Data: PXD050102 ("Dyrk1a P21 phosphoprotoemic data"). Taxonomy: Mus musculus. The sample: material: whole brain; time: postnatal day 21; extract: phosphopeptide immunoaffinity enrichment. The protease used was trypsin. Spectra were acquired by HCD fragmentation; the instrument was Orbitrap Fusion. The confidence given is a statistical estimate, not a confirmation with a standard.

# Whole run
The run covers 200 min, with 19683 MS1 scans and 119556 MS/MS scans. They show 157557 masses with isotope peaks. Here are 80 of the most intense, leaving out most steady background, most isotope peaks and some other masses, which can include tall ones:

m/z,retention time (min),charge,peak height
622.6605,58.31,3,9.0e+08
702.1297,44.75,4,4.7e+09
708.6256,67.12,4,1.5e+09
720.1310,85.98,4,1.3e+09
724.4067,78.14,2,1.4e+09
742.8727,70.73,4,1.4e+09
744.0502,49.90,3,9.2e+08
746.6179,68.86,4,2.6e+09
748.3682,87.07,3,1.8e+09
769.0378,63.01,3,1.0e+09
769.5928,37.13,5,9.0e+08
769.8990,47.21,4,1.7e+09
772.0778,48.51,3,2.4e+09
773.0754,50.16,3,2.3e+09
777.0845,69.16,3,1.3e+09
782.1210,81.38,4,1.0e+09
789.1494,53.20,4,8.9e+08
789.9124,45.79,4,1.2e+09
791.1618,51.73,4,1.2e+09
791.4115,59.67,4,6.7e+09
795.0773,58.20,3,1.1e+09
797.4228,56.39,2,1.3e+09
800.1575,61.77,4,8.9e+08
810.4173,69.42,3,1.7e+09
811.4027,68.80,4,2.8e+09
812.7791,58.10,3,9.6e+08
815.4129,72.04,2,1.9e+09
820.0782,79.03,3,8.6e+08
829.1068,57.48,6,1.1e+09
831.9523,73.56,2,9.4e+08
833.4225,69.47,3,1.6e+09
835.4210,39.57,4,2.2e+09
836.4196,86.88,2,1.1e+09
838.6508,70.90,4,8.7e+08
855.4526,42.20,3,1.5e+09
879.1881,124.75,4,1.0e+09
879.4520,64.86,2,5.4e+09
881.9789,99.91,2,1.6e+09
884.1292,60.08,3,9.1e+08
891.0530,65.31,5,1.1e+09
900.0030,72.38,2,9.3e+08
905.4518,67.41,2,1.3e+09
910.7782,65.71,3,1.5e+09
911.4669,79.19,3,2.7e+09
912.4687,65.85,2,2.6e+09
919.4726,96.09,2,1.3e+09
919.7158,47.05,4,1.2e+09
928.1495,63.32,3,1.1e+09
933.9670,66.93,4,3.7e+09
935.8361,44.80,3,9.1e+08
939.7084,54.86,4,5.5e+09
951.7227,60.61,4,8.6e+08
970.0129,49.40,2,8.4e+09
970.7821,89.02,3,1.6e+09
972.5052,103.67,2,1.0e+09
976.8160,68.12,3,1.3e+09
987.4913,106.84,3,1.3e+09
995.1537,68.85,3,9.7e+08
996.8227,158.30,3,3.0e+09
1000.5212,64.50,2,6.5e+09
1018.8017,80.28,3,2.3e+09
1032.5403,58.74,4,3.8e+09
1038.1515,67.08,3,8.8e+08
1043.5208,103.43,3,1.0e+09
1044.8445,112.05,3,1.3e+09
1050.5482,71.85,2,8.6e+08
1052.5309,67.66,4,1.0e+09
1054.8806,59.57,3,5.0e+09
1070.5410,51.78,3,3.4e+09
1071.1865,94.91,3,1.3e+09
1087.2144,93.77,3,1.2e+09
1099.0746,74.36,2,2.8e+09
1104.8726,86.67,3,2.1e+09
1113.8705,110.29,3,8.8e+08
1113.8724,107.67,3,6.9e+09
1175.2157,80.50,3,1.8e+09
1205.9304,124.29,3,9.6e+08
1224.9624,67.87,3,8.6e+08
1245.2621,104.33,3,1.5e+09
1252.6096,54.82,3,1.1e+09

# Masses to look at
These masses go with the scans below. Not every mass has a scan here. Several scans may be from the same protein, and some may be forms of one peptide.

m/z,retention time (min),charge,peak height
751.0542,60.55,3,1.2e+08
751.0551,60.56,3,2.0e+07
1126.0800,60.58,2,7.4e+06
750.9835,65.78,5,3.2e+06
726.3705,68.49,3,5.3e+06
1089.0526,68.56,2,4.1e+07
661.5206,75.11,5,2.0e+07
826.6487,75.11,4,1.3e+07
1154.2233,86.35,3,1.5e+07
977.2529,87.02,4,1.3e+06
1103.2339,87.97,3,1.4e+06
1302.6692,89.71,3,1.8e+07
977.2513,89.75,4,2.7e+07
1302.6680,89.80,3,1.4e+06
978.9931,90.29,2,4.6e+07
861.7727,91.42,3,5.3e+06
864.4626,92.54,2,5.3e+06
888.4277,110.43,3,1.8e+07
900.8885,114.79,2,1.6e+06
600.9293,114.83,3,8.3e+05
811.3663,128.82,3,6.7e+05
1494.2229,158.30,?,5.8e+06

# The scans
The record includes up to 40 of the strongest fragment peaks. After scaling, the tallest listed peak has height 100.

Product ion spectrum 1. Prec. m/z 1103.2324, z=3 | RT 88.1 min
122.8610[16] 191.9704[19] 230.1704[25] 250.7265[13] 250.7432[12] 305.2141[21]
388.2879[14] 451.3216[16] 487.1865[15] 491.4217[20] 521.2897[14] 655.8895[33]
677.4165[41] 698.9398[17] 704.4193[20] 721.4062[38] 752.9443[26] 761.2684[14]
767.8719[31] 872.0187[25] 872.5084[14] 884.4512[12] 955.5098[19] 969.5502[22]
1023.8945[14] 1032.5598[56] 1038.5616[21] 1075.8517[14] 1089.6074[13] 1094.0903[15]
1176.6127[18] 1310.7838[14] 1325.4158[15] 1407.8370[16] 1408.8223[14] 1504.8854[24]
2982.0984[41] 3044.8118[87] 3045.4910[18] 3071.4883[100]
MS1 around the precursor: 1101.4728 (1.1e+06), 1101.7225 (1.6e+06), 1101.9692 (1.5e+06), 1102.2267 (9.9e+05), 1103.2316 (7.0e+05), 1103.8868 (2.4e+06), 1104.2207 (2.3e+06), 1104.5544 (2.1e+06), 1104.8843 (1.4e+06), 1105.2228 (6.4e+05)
Fragment matches: y9 at 1310.7838, y9++ at 655.8895, y10 +P at 1407.8370, y10++ at 704.4193, y11 +P at 1504.8854, y11++ at 752.9443, b5 at 884.4512, b23 at 3045.4910, whole tag at 305.2141
Ranked matches:
#1 [+304.2071]-GS[+79.9663]LEITESQSADAEPPPPPK[+304.2071]PDLSR at M+1 0.50
Source protein: Palmitoyltransferase ZDHHC5 (Zdhhc5, Q8VDZ4), if the peptide is right

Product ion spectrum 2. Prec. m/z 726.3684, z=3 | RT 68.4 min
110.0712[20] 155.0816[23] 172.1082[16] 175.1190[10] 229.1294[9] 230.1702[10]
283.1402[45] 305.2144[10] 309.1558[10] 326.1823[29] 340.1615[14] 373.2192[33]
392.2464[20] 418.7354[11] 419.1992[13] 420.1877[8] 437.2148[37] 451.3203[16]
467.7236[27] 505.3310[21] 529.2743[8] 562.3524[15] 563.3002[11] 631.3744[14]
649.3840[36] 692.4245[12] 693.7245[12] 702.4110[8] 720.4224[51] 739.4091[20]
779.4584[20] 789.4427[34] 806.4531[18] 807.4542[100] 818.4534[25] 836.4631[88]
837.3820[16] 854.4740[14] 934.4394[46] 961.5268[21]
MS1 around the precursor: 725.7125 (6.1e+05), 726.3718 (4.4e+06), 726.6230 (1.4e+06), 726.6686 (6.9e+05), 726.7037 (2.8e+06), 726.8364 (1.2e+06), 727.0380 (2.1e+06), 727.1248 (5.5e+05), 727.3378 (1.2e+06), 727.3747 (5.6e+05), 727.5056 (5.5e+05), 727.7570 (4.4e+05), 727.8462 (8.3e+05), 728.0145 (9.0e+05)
Fragment matches: y1 +R at 175.1190, y3 +PT at 373.2192, y7 at 837.3820, y7++ at 419.1992, y8 +P at 934.4394, y8++ at 467.7236, b1 +[+304.2071]-S at 392.2464, b2 +I at 505.3310, b3 +G at 562.3524, b4 +S at 649.3840, b5 +A at 720.4224, b6 +S at 807.4542, b8 +PG at 961.5268, y5-H3PO4 at 529.2743, y7-H3PO4 at 739.4091, y8-H3PO4 at 836.4631, y8-H3PO4++ at 418.7354, b4-H2O at 631.3744, b5-H2O at 702.4110, b6-H2O at 789.4427, a5 at 692.4245, a6 at 779.4584, internal-PG at 155.0816, internal-PGQ at 283.1402, internal-PGPG at 309.1558, internal-GPGQ at 340.1615, internal-PGPGQ at 437.2148, whole tag at 305.2144
Ranked matches:
#1 [+304.2071]-SIGSASPGPGQPPLSS[+79.9663]PTR 0.75
#2 [+304.2071]-SIGSASPGPGQPPLS[+79.9663]SPTR 0.20
Source protein: Palmitoyltransferase ZDHHC5 (Zdhhc5, Q8VDZ4)

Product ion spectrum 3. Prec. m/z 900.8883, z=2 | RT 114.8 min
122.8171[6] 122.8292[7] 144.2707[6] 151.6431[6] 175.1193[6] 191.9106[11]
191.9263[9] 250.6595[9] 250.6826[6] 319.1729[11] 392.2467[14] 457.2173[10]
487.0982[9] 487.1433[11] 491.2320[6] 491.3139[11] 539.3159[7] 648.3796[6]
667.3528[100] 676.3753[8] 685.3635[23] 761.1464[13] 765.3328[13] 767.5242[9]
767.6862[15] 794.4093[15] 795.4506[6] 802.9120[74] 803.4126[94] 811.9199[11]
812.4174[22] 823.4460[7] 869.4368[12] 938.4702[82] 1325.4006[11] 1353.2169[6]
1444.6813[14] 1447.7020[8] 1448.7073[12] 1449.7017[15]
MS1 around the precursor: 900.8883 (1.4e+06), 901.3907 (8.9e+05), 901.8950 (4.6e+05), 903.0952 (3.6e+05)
Fragment matches: y1 +R at 175.1193, y3 +GS at 319.1729, b1 +[+304.2071]-S at 392.2467, b2 +F at 539.3159, b3 +H at 676.3753, b4 +F at 823.4460, b5 +D at 938.4702, y7-H3PO4 at 765.3328, a3 at 648.3796, a4 at 795.4506
Ranked matches:
#1 [+304.2071]-SFHFDPLS[+79.9663]S[+79.9663]GSR 0.90
Source protein: Palmitoyltransferase ZDHHC5 (Zdhhc5, Q8VDZ4)

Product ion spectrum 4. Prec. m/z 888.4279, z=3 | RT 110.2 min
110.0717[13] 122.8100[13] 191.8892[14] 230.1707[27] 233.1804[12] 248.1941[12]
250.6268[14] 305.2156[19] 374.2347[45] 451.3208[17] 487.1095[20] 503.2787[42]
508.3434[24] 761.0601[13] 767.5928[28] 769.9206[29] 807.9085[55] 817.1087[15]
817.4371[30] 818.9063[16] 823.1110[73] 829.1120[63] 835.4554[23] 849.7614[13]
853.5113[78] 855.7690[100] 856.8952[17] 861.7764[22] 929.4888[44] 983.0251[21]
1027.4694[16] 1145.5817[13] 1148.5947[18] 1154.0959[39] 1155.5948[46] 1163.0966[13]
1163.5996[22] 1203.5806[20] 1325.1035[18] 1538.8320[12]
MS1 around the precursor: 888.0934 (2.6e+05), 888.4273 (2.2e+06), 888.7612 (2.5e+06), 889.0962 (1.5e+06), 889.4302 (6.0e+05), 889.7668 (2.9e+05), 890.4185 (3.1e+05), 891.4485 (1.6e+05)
Fragment matches: y1 +K[+304.2071] at 451.3208, y2 +G at 508.3434, y5 +PTF at 853.5113, y11++ at 818.9063, b6 at 1027.4694, y11-H3PO4 at 1538.8320, y11-H3PO4++ at 769.9206, y15-H3PO4++ at 983.0251, b2-H3PO4 at 503.2787, b6-H3PO4 at 929.4888, b8-H3PO4 at 1155.5948, b12-H3PO4++ at 856.8952, p-H3PO4+++ at 855.7690, whole tag at 305.2156
Ranked matches:
#1 [+304.2071]-S[+79.9663]EPSLEPESFRS[+79.9663]PTFGK[+304.2071] 0.85
Source protein: Palmitoyltransferase ZDHHC5 (Zdhhc5, Q8VDZ4)

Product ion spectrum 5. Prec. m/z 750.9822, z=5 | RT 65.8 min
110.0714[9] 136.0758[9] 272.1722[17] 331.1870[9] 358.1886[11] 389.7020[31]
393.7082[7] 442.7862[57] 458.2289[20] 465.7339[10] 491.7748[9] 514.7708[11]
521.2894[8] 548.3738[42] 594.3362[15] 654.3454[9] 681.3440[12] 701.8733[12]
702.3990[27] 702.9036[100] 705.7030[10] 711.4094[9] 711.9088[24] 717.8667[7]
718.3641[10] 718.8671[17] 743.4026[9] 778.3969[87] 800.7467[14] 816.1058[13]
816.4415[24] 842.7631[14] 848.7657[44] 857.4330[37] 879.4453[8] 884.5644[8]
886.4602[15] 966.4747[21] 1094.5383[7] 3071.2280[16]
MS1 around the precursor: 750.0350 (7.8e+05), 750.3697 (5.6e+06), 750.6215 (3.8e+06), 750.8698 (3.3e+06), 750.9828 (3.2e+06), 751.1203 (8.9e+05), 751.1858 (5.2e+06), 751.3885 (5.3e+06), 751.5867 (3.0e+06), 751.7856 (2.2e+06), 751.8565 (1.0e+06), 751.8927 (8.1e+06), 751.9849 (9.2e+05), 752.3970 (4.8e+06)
Fragment matches: y2 +PR at 272.1722, y7 at 681.3440, y8 +P at 778.3969, y8++ at 389.7020, y9 +T at 879.4453, y10 +S at 966.4747, y11 +Q at 1094.5383, b5++ at 491.7748, b14+++ at 654.3454, b16+++ +PG at 705.7030, b17+++ +L at 743.4026, b19+++ +GD at 800.7467, b21+++ +SG at 848.7657, b22+++ +I at 886.4602, b5-H3PO4 at 884.5644, b5-H3PO4++ at 442.7862, immonium H at 110.0714
Ranked matches:
#1 [+304.2071]-LLRQS[+79.9663]PPLAGREEEPGLGDSGIQSTPGSGHAPR 0.90
Source protein: Palmitoyltransferase ZDHHC5 (Zdhhc5, Q8VDZ4)

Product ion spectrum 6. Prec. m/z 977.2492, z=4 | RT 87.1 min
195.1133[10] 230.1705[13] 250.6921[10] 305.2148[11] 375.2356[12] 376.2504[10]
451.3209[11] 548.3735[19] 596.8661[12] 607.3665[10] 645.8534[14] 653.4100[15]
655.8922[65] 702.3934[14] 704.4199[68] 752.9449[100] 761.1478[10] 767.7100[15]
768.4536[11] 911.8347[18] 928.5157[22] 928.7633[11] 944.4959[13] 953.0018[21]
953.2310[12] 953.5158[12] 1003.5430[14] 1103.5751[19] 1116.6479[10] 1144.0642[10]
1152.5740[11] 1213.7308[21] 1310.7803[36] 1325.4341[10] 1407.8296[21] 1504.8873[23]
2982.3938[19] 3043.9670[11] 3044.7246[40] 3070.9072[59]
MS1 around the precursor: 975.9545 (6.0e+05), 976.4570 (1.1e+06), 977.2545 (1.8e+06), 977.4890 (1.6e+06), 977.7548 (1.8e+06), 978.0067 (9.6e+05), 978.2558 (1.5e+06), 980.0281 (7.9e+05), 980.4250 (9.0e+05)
Fragment matches: y3 +LSR at 375.2356, y8 at 1213.7308, y8++ at 607.3665, y9 +P at 1310.7803, y9++ at 655.8922, y10 +P at 1407.8296, y10++ at 704.4199, y11 +P at 1504.8873, y11++ at 752.9449, b6++ at 645.8534, b7++ +I at 702.3934, b6-H3PO4++ at 596.8661, b7-H3PO4++ at 653.4100, b9-H3PO4++ at 768.4536, b16-H3PO4++ at 1152.5740, internal-PP at 195.1133, whole tag at 305.2148
Ranked matches:
#1 [+304.2071]-SK[+304.2071]GS[+79.9663]LEITESQS[+79.9663]ADAEPPPPPK[+304.2071]PDLSR 0.30
#2 [+304.2071]-S[+79.9663]K[+304.2071]GSLEITESQS[+79.9663]ADAEPPPPPK[+304.2071]PDLSR 0.25
#3 [+304.2071]-SK[+304.2071]GS[+79.9663]LEITES[+79.9663]QSADAEPPPPPK[+304.2071]PDLSR 0.15
#4 [+304.2071]-S[+79.9663]K[+304.2071]GSLEITES[+79.9663]QSADAEPPPPPK[+304.2071]PDLSR 0.15
Source protein: Palmitoyltransferase ZDHHC5 (Zdhhc5, Q8VDZ4)

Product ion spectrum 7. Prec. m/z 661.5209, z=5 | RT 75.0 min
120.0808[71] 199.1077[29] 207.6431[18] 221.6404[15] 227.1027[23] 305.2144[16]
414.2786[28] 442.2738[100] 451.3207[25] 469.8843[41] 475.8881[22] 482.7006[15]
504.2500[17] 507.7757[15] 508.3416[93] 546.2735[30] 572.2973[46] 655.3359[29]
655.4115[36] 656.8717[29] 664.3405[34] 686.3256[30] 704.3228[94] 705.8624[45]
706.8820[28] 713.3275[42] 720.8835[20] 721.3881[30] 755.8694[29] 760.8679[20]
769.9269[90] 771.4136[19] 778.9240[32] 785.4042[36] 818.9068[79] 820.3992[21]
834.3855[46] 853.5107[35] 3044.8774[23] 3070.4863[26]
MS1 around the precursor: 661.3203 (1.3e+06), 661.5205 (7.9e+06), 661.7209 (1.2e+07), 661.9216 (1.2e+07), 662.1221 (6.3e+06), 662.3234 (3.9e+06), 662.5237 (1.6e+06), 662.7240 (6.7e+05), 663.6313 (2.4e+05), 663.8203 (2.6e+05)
Compared with scan 4, this peptide measures about 640.31 Da heavier. The peaks in common include that scan's y1, y2, y5 and y11++.
Fragment matches: y1 +K[+304.2071] at 451.3207, y2 +G at 508.3416, y3 +F at 655.4115, y5 +PT at 853.5107, y9++ at 705.8624, y11++ +PE at 818.9068, y11+++ at 546.2735, b1 +[+304.2071]-H at 442.2738, b1++ at 221.6404, b9++ at 713.3275, b9+++ at 475.8881, b11++ +LE at 834.3855, y9-H3PO4++ at 656.8717, y10-H3PO4++ at 721.3881, b4-H2O at 771.4136, b6-H3PO4++ at 507.7757, b7-H3PO4++ at 572.2973, b9-H3PO4++ at 664.3405, b9-H2O++ at 704.3228, b10-H3PO4++ at 720.8835, b10-H2O++ at 760.8679, b11-H3PO4++ at 785.4042, a1 at 414.2786, internal-PT at 199.1077, internal-EP at 227.1027, immonium F at 120.0808, whole tag at 305.2144
Ranked matches:
#1 [+304.2071]-HPSYRS[+79.9663]EPSLEPESFRS[+79.9663]PTFGK[+304.2071] 0.75
#2 [+304.2071]-HPS[+79.9663]YRSEPSLEPESFRS[+79.9663]PTFGK[+304.2071] 0.15
#3 [+304.2071]-HPSYRS[+79.9663]EPSLEPES[+79.9663]FRSPTFGK[+304.2071] 0.05
Source protein: Palmitoyltransferase ZDHHC5 (Zdhhc5, Q8VDZ4)

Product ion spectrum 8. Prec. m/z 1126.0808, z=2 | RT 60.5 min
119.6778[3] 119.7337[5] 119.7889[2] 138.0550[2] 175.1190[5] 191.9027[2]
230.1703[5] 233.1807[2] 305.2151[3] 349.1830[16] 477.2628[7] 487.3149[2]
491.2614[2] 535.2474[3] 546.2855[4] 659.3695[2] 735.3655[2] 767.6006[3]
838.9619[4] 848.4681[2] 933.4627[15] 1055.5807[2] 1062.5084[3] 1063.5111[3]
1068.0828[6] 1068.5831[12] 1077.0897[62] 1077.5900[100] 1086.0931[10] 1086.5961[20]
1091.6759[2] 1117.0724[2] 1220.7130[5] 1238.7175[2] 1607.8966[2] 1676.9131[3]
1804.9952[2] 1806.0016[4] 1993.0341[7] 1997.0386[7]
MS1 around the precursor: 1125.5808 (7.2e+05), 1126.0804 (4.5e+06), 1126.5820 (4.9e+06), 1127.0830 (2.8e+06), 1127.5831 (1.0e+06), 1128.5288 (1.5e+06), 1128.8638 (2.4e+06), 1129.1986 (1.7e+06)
Fragment matches: y1 +R at 175.1190, y3 +SS at 349.1830, y5 +AD at 535.2474, y7 +SI at 735.3655, y9 +PT at 933.4627, y10 +E at 1062.5084, y12 +LK[+304.2071] at 1607.8966, b2 +[+304.2071]-GD at 477.2628, y13-H3PO4 at 1676.9131, y13-H3PO4++ at 838.9619, b3-H3PO4 at 546.2855, b4-H3PO4 at 659.3695, b5-H3PO4 at 1091.6759, b6-H3PO4 at 1220.7130, b12-H3PO4 at 1804.9952, p-H3PO4++ at 1077.0897, p-H2O++ at 1117.0724, whole tag at 305.2151, y10 13C at 1063.5111, p-H3PO4++ 13C at 1077.5900, b12-H3PO4 13C at 1806.0016
Ranked matches:
#1 [+304.2071]-GDS[+79.9663]LK[+304.2071]EPTSIADSSR 0.99
Source protein: Palmitoyltransferase ZDHHC5 (Zdhhc5, Q8VDZ4)

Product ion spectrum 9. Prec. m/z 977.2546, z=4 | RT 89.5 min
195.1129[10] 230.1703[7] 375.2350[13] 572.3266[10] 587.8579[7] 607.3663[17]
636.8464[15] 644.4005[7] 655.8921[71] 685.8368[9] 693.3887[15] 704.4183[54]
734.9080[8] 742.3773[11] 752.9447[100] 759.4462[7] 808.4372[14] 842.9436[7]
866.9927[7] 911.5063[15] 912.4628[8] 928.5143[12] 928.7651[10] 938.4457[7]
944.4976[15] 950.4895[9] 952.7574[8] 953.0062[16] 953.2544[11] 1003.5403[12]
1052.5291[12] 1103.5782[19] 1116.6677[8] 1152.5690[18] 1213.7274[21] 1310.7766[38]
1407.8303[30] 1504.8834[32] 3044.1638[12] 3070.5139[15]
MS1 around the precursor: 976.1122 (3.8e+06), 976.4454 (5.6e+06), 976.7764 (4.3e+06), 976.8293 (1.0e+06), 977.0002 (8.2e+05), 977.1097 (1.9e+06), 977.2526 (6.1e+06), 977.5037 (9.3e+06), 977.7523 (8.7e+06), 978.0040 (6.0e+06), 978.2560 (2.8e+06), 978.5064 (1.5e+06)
Fragment matches: y3 +LSR at 375.2350, y7 at 1116.6677, y8 +P at 1213.7274, y8++ at 607.3663, y9 +P at 1310.7766, y9++ at 655.8921, y10 +P at 1407.8303, y10++ at 704.4183, y11 +P at 1504.8834, y11++ at 752.9447, b6++ at 685.8368, b7++ +I at 742.3773, b5-H3PO4++ at 572.3266, b6-H3PO4++ at 636.8464, b7-H3PO4++ at 693.3887, b9-H3PO4++ at 808.4372, b14-H3PO4++ at 1052.5291, b16-H3PO4++ at 1152.5690, p-H3PO4++++ at 952.7574, internal-PP at 195.1129, p-H3PO4++++ 13C at 953.0062, p-H3PO4++++ 13C2 at 953.2544
Ranked matches:
#1 [+304.2071]-S[+79.9663]K[+304.2071]GS[+79.9663]LEITESQSADAEPPPPPK[+304.2071]PDLSR 0.90
Source protein: Palmitoyltransferase ZDHHC5 (Zdhhc5, Q8VDZ4)

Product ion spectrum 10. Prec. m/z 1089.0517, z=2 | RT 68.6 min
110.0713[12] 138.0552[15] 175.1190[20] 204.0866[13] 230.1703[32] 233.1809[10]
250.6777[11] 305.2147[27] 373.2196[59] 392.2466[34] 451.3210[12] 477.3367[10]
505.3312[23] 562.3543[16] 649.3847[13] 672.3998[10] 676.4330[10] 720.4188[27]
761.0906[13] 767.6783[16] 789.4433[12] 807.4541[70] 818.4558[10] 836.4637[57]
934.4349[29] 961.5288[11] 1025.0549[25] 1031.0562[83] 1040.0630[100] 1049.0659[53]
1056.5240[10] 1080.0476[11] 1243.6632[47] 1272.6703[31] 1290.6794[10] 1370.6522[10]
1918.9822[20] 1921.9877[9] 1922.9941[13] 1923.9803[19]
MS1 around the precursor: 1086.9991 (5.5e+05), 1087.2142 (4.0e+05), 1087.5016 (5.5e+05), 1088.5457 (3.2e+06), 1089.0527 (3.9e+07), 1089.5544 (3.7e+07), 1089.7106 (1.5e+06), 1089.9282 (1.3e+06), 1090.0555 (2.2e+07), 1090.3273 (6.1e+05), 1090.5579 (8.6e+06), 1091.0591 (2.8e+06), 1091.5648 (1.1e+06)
Fragment matches: y1 +R at 175.1190, y3 +PT at 373.2196, y8 at 934.4349, y13 at 1370.6522, b1 +[+304.2071]-S at 392.2466, b2 +I at 505.3312, b3 +G at 562.3543, b4 +S at 649.3847, b5 +A at 720.4188, b6 +S at 807.4541, b8 +PG at 961.5288, b11 +PGQ at 1243.6632, y8-H3PO4 at 836.4637, y13-H3PO4 at 1272.6703, b6-H2O at 789.4433, a2 at 477.3367, p-H3PO4++ at 1040.0630, p-H2O++ at 1080.0476, whole tag at 305.2147
Ranked matches:
#1 [+304.2071]-SIGSASPGPGQPPLSS[+79.9663]PTR 0.90
#2 [+304.2071]-SIGSASPGPGQPPLS[+79.9663]SPTR 0.10
Source protein: Palmitoyltransferase ZDHHC5 (Zdhhc5, Q8VDZ4)

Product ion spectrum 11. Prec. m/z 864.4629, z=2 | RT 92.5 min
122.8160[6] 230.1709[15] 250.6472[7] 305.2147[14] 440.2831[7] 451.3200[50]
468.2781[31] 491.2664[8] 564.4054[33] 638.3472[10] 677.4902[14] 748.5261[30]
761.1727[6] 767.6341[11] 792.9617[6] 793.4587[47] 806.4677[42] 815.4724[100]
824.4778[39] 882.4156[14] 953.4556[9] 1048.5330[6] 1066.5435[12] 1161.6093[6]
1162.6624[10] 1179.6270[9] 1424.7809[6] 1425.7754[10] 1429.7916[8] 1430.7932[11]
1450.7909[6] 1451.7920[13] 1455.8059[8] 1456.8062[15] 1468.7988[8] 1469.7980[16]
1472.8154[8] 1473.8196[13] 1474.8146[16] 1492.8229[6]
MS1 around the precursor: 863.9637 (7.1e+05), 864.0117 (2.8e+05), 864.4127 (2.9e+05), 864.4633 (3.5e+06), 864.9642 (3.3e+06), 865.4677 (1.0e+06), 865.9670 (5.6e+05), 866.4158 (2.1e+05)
Fragment matches: y1 +K[+304.2071] at 451.3200, y2 +L at 564.4054, y3 +I at 677.4902, y4 +A at 748.5261, b1 +[+304.2071]-Y at 468.2781, y8-H3PO4 at 1162.6624, b3-H3PO4 at 638.3472, b5-H3PO4 at 882.4156, b6-H3PO4 at 953.4556, b7-H3PO4 at 1066.5435, b8-H3PO4 at 1179.6270, a1 at 440.2831, p-H3PO4++ at 815.4724, whole tag at 305.2147
Ranked matches:
#1 [+304.2071]-YTS[+79.9663]EDAILK[+304.2071] 0.75
#2 [+304.2071]-YT[+79.9663]SEDAILK[+304.2071] 0.25
Source protein: Roundabout homolog 4 (Robo4, Q8C310)

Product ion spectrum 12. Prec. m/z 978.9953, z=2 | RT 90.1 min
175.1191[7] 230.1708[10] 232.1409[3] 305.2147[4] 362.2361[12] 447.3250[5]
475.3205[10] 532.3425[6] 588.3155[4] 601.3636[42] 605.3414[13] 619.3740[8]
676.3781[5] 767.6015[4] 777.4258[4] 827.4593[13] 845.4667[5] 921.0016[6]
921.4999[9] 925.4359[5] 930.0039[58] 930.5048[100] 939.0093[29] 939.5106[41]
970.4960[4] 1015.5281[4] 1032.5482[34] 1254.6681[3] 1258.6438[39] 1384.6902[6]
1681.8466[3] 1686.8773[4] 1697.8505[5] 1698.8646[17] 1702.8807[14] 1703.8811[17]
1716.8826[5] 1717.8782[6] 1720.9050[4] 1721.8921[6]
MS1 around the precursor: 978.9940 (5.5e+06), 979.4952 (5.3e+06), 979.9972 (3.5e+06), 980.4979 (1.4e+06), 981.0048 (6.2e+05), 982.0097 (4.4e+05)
Fragment matches: y1 +R at 175.1191, y2 +G at 232.1409, y5 +PYL at 605.3414, y6 +A at 676.3781, y7 +T at 777.4258, y10 +PGT at 1032.5482, y12 +PE at 1258.6438, b1 +[+304.2071]-G at 362.2361, b2 +L at 475.3205, b3 +G at 532.3425, b6 +S[+79.9663]PE at 925.4359, y5-NH3 at 588.3155, y10-NH3 at 1015.5281, y14-H3PO4 at 1384.6902, b4-H3PO4 at 601.3636, b6-H3PO4 at 827.4593, b11-H3PO4 at 1254.6681, a2 at 447.3250, p-H3PO4++ at 930.0039, whole tag at 305.2147, p-H3PO4++ 13C at 930.5048
Ranked matches:
#1 [+304.2071]-GLGS[+79.9663]PEPGTTAPYLGR 0.99
Source protein: Palmitoyltransferase ZDHHC5 (Zdhhc5, Q8VDZ4)

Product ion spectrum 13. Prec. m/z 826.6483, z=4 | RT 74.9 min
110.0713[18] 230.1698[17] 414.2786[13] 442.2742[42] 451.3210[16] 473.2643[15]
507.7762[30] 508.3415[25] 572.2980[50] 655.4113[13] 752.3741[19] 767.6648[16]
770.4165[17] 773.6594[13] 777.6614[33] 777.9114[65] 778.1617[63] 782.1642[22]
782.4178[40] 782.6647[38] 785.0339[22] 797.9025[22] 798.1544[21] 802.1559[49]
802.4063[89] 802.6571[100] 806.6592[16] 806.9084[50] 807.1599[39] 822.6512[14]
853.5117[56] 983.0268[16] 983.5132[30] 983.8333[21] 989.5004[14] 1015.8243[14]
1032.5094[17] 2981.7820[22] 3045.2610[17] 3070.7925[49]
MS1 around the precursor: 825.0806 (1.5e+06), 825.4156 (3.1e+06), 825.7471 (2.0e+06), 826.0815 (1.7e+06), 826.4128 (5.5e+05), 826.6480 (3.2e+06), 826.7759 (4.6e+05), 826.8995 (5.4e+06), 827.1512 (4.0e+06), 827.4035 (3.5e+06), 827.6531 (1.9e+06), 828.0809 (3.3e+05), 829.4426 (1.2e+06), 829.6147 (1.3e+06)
Compared with scan 4, this peptide measures about 640.30 Da heavier. The peaks in common include that scan's y1, y2 and y5.
Fragment matches: y1 +K[+304.2071] at 451.3210, y2 +G at 508.3415, y3 +F at 655.4113, y5 +PT at 853.5117, b1 +[+304.2071]-H at 442.2742, b5++ at 473.2643, y15-H3PO4++ at 983.0268, b6-H3PO4++ at 507.7762, b7-H3PO4++ at 572.2980, a1 at 414.2786, p-H3PO4++++ at 802.1559, immonium H at 110.0713, p-H3PO4++++ 13C at 802.4063, p-H3PO4++++ 13C2 at 802.6571
Ranked matches:
#1 [+304.2071]-HPSYRS[+79.9663]EPSLEPESFRS[+79.9663]PTFGK[+304.2071] 0.70
#2 [+304.2071]-HPSYRS[+79.9663]EPSLEPES[+79.9663]FRSPTFGK[+304.2071] 0.10
#3 [+304.2071]-HPSYRS[+79.9663]EPS[+79.9663]LEPESFRSPTFGK[+304.2071] 0.10
Source protein: Palmitoyltransferase ZDHHC5 (Zdhhc5, Q8VDZ4)

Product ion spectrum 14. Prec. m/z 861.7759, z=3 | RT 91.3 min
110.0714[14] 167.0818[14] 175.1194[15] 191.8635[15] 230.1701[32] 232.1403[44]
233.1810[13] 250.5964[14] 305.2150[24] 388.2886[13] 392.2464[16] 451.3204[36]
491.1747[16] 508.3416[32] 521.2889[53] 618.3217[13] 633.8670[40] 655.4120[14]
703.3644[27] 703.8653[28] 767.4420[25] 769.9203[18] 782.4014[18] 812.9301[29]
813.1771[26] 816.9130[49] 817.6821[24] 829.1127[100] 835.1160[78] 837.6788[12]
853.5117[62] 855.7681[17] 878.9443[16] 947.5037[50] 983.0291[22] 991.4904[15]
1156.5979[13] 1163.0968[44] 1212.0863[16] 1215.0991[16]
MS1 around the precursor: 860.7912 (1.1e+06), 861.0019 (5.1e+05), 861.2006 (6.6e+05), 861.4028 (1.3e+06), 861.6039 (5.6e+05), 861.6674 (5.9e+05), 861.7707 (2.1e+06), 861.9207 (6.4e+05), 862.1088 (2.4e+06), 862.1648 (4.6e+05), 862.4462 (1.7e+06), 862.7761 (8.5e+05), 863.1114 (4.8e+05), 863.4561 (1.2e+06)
Against scan 4, this peptide measures about 79.96 Da lighter. The peaks in common include that scan's y1, y2 and y5. Shifted by that mass: scan 4's b6 to 947.5037.
Fragment matches: y1 +K[+304.2071] at 451.3204, y2 +G at 508.3416, y3 +F at 655.4120, y5 +PT at 853.5117, b1 +[+304.2071]-S at 392.2464, b2 +E at 521.2889, b6 at 947.5037, b11++ at 782.4014, y11-H3PO4++ at 769.9203, y15-H3PO4++ at 983.0291, b12-H3PO4++ at 816.9130, p-H3PO4+++ at 829.1127, p-H2O+++ at 855.7681, whole tag at 305.2150
Ranked matches:
#1 [+304.2071]-SEPSLEPESFRS[+79.9663]PTFGK[+304.2071] 0.98
Source protein: Palmitoyltransferase ZDHHC5 (Zdhhc5, Q8VDZ4)

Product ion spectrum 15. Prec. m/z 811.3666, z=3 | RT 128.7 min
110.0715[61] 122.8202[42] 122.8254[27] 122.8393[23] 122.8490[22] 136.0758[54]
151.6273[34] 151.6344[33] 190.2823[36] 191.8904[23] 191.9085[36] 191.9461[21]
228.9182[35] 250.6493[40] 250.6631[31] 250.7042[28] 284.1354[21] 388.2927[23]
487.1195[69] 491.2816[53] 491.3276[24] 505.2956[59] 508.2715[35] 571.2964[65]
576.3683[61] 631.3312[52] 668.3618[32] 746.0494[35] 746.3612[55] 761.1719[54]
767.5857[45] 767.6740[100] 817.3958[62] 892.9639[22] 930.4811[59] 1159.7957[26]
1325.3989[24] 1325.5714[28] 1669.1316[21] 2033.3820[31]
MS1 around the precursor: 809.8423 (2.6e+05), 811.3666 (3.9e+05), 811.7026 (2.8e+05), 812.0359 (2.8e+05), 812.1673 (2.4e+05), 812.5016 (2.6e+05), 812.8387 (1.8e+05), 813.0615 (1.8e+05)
Fragment matches: y5 at 631.3312, y6 +D at 746.3612, y7 +A at 817.3958, y8 +L at 930.4811, b3 +[+304.2071]-ASL at 576.3683, immonium H at 110.0715
Ranked matches:
#1 [+304.2071]-ASLVS[+79.9663]S[+79.9663]SDGSFLADTHFAR 0.35
#2 [+304.2071]-ASLVS[+79.9663]SS[+79.9663]DGSFLADTHFAR 0.25
#3 [+304.2071]-ASLVS[+79.9663]SSDGS[+79.9663]FLADTHFAR 0.10
#4 [+304.2071]-ASLVSS[+79.9663]S[+79.9663]DGSFLADTHFAR 0.10
Source protein: Roundabout homolog 4 (Robo4, Q8C310), if the peptide is right

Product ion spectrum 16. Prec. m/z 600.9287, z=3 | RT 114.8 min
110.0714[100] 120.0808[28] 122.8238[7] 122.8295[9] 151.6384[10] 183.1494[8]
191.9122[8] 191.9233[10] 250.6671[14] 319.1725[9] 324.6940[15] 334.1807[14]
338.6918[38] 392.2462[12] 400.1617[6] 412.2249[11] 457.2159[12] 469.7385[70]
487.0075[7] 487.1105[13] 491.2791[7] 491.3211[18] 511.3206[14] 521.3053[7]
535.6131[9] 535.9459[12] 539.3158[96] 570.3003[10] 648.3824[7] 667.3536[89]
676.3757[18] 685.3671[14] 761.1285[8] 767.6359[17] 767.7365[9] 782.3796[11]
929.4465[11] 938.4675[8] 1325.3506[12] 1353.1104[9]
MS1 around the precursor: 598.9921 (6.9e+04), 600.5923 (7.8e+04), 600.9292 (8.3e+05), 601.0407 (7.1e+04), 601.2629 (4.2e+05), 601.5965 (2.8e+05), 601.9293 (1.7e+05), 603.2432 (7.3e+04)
Same neutral mass as scan 3, at another charge and at about the same time. Recurring here: that scan's b1, b2, b3, b5 and y3.
Fragment matches: y3 +GSR at 319.1725, b1 +[+304.2071]-S at 392.2462, b2 +F at 539.3158, b3 +H at 676.3757, b3++ at 338.6918, b4++ +F at 412.2249, b5 +D at 938.4675, b5++ at 469.7385, b2-H2O at 521.3053, a2 at 511.3206, a3 at 648.3824, internal-HFD at 400.1617, immonium H at 110.0714, immonium F at 120.0808
Ranked matches:
#1 [+304.2071]-SFHFDPLS[+79.9663]S[+79.9663]GSR 0.90
Source protein: Palmitoyltransferase ZDHHC5 (Zdhhc5, Q8VDZ4)

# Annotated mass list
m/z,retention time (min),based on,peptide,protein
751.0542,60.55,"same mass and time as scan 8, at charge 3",[+304.2071]-GDS[+79.9663]LK[+304.2071]EPTSIADSSR,Zdhhc5
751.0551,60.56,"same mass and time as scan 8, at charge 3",[+304.2071]-GDS[+79.9663]LK[+304.2071]EPTSIADSSR,Zdhhc5
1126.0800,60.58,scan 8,[+304.2071]-GDS[+79.9663]LK[+304.2071]EPTSIADSSR,Zdhhc5
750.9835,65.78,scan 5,[+304.2071]-LLRQS[+79.9663]PPLAGREEEPGLGDSGIQSTPGSGHAPR,Zdhhc5
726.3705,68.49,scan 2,[+304.2071]-SIGSASPGPGQPPLSS[+79.9663]PTR (site uncertain),Zdhhc5
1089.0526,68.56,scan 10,[+304.2071]-SIGSASPGPGQPPLSS[+79.9663]PTR (site uncertain),Zdhhc5
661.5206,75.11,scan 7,[+304.2071]-HPSYRS[+79.9663]EPSLEPESFRS[+79.9663]PTFGK[+304.2071] (site uncertain),Zdhhc5
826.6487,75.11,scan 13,[+304.2071]-HPSYRS[+79.9663]EPSLEPESFRS[+79.9663]PTFGK[+304.2071] (site uncertain),Zdhhc5
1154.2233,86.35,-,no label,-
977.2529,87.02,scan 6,[+304.2071]-SK[+304.2071]GS[+79.9663]LEITESQS[+79.9663]ADAEPPPPPK[+304.2071]PDLSR (site uncertain),Zdhhc5
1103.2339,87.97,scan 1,[+304.2071]-GS[+79.9663]LEITESQSADAEPPPPPK[+304.2071]PDLSR at M+1 (uncertain),"Zdhhc5, if the peptide is right"
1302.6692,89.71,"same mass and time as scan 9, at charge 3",[+304.2071]-S[+79.9663]K[+304.2071]GS[+79.9663]LEITESQSADAEPPPPPK[+304.2071]PDLSR,Zdhhc5
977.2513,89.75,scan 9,[+304.2071]-S[+79.9663]K[+304.2071]GS[+79.9663]LEITESQSADAEPPPPPK[+304.2071]PDLSR,Zdhhc5
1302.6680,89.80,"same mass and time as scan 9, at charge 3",[+304.2071]-S[+79.9663]K[+304.2071]GS[+79.9663]LEITESQSADAEPPPPPK[+304.2071]PDLSR,Zdhhc5
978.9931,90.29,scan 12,[+304.2071]-GLGS[+79.9663]PEPGTTAPYLGR,Zdhhc5
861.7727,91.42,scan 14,[+304.2071]-SEPSLEPESFRS[+79.9663]PTFGK[+304.2071],Zdhhc5
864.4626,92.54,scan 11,[+304.2071]-YTS[+79.9663]EDAILK[+304.2071] (site uncertain),Robo4
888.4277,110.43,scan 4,[+304.2071]-S[+79.9663]EPSLEPESFRS[+79.9663]PTFGK[+304.2071],Zdhhc5
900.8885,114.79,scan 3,[+304.2071]-SFHFDPLS[+79.9663]S[+79.9663]GSR,Zdhhc5
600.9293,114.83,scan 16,[+304.2071]-SFHFDPLS[+79.9663]S[+79.9663]GSR,Zdhhc5
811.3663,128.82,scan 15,[+304.2071]-ASLVS[+79.9663]S[+79.9663]SDGSFLADTHFAR (only a guess),"Robo4, if the peptide is right"
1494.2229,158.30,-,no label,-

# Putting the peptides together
- Scans 2, 3, 4, 5, 6, 7, 8, 9, 10, 12, 13, 14 and 16: 8 peptides of Palmitoyltransferase ZDHHC5 (Zdhhc5, Q8VDZ4). These scans cover residues 296-322, 378-426, 550-582, 618-633 and 679-697 of its 715 residues. Scan 1 may belong here too.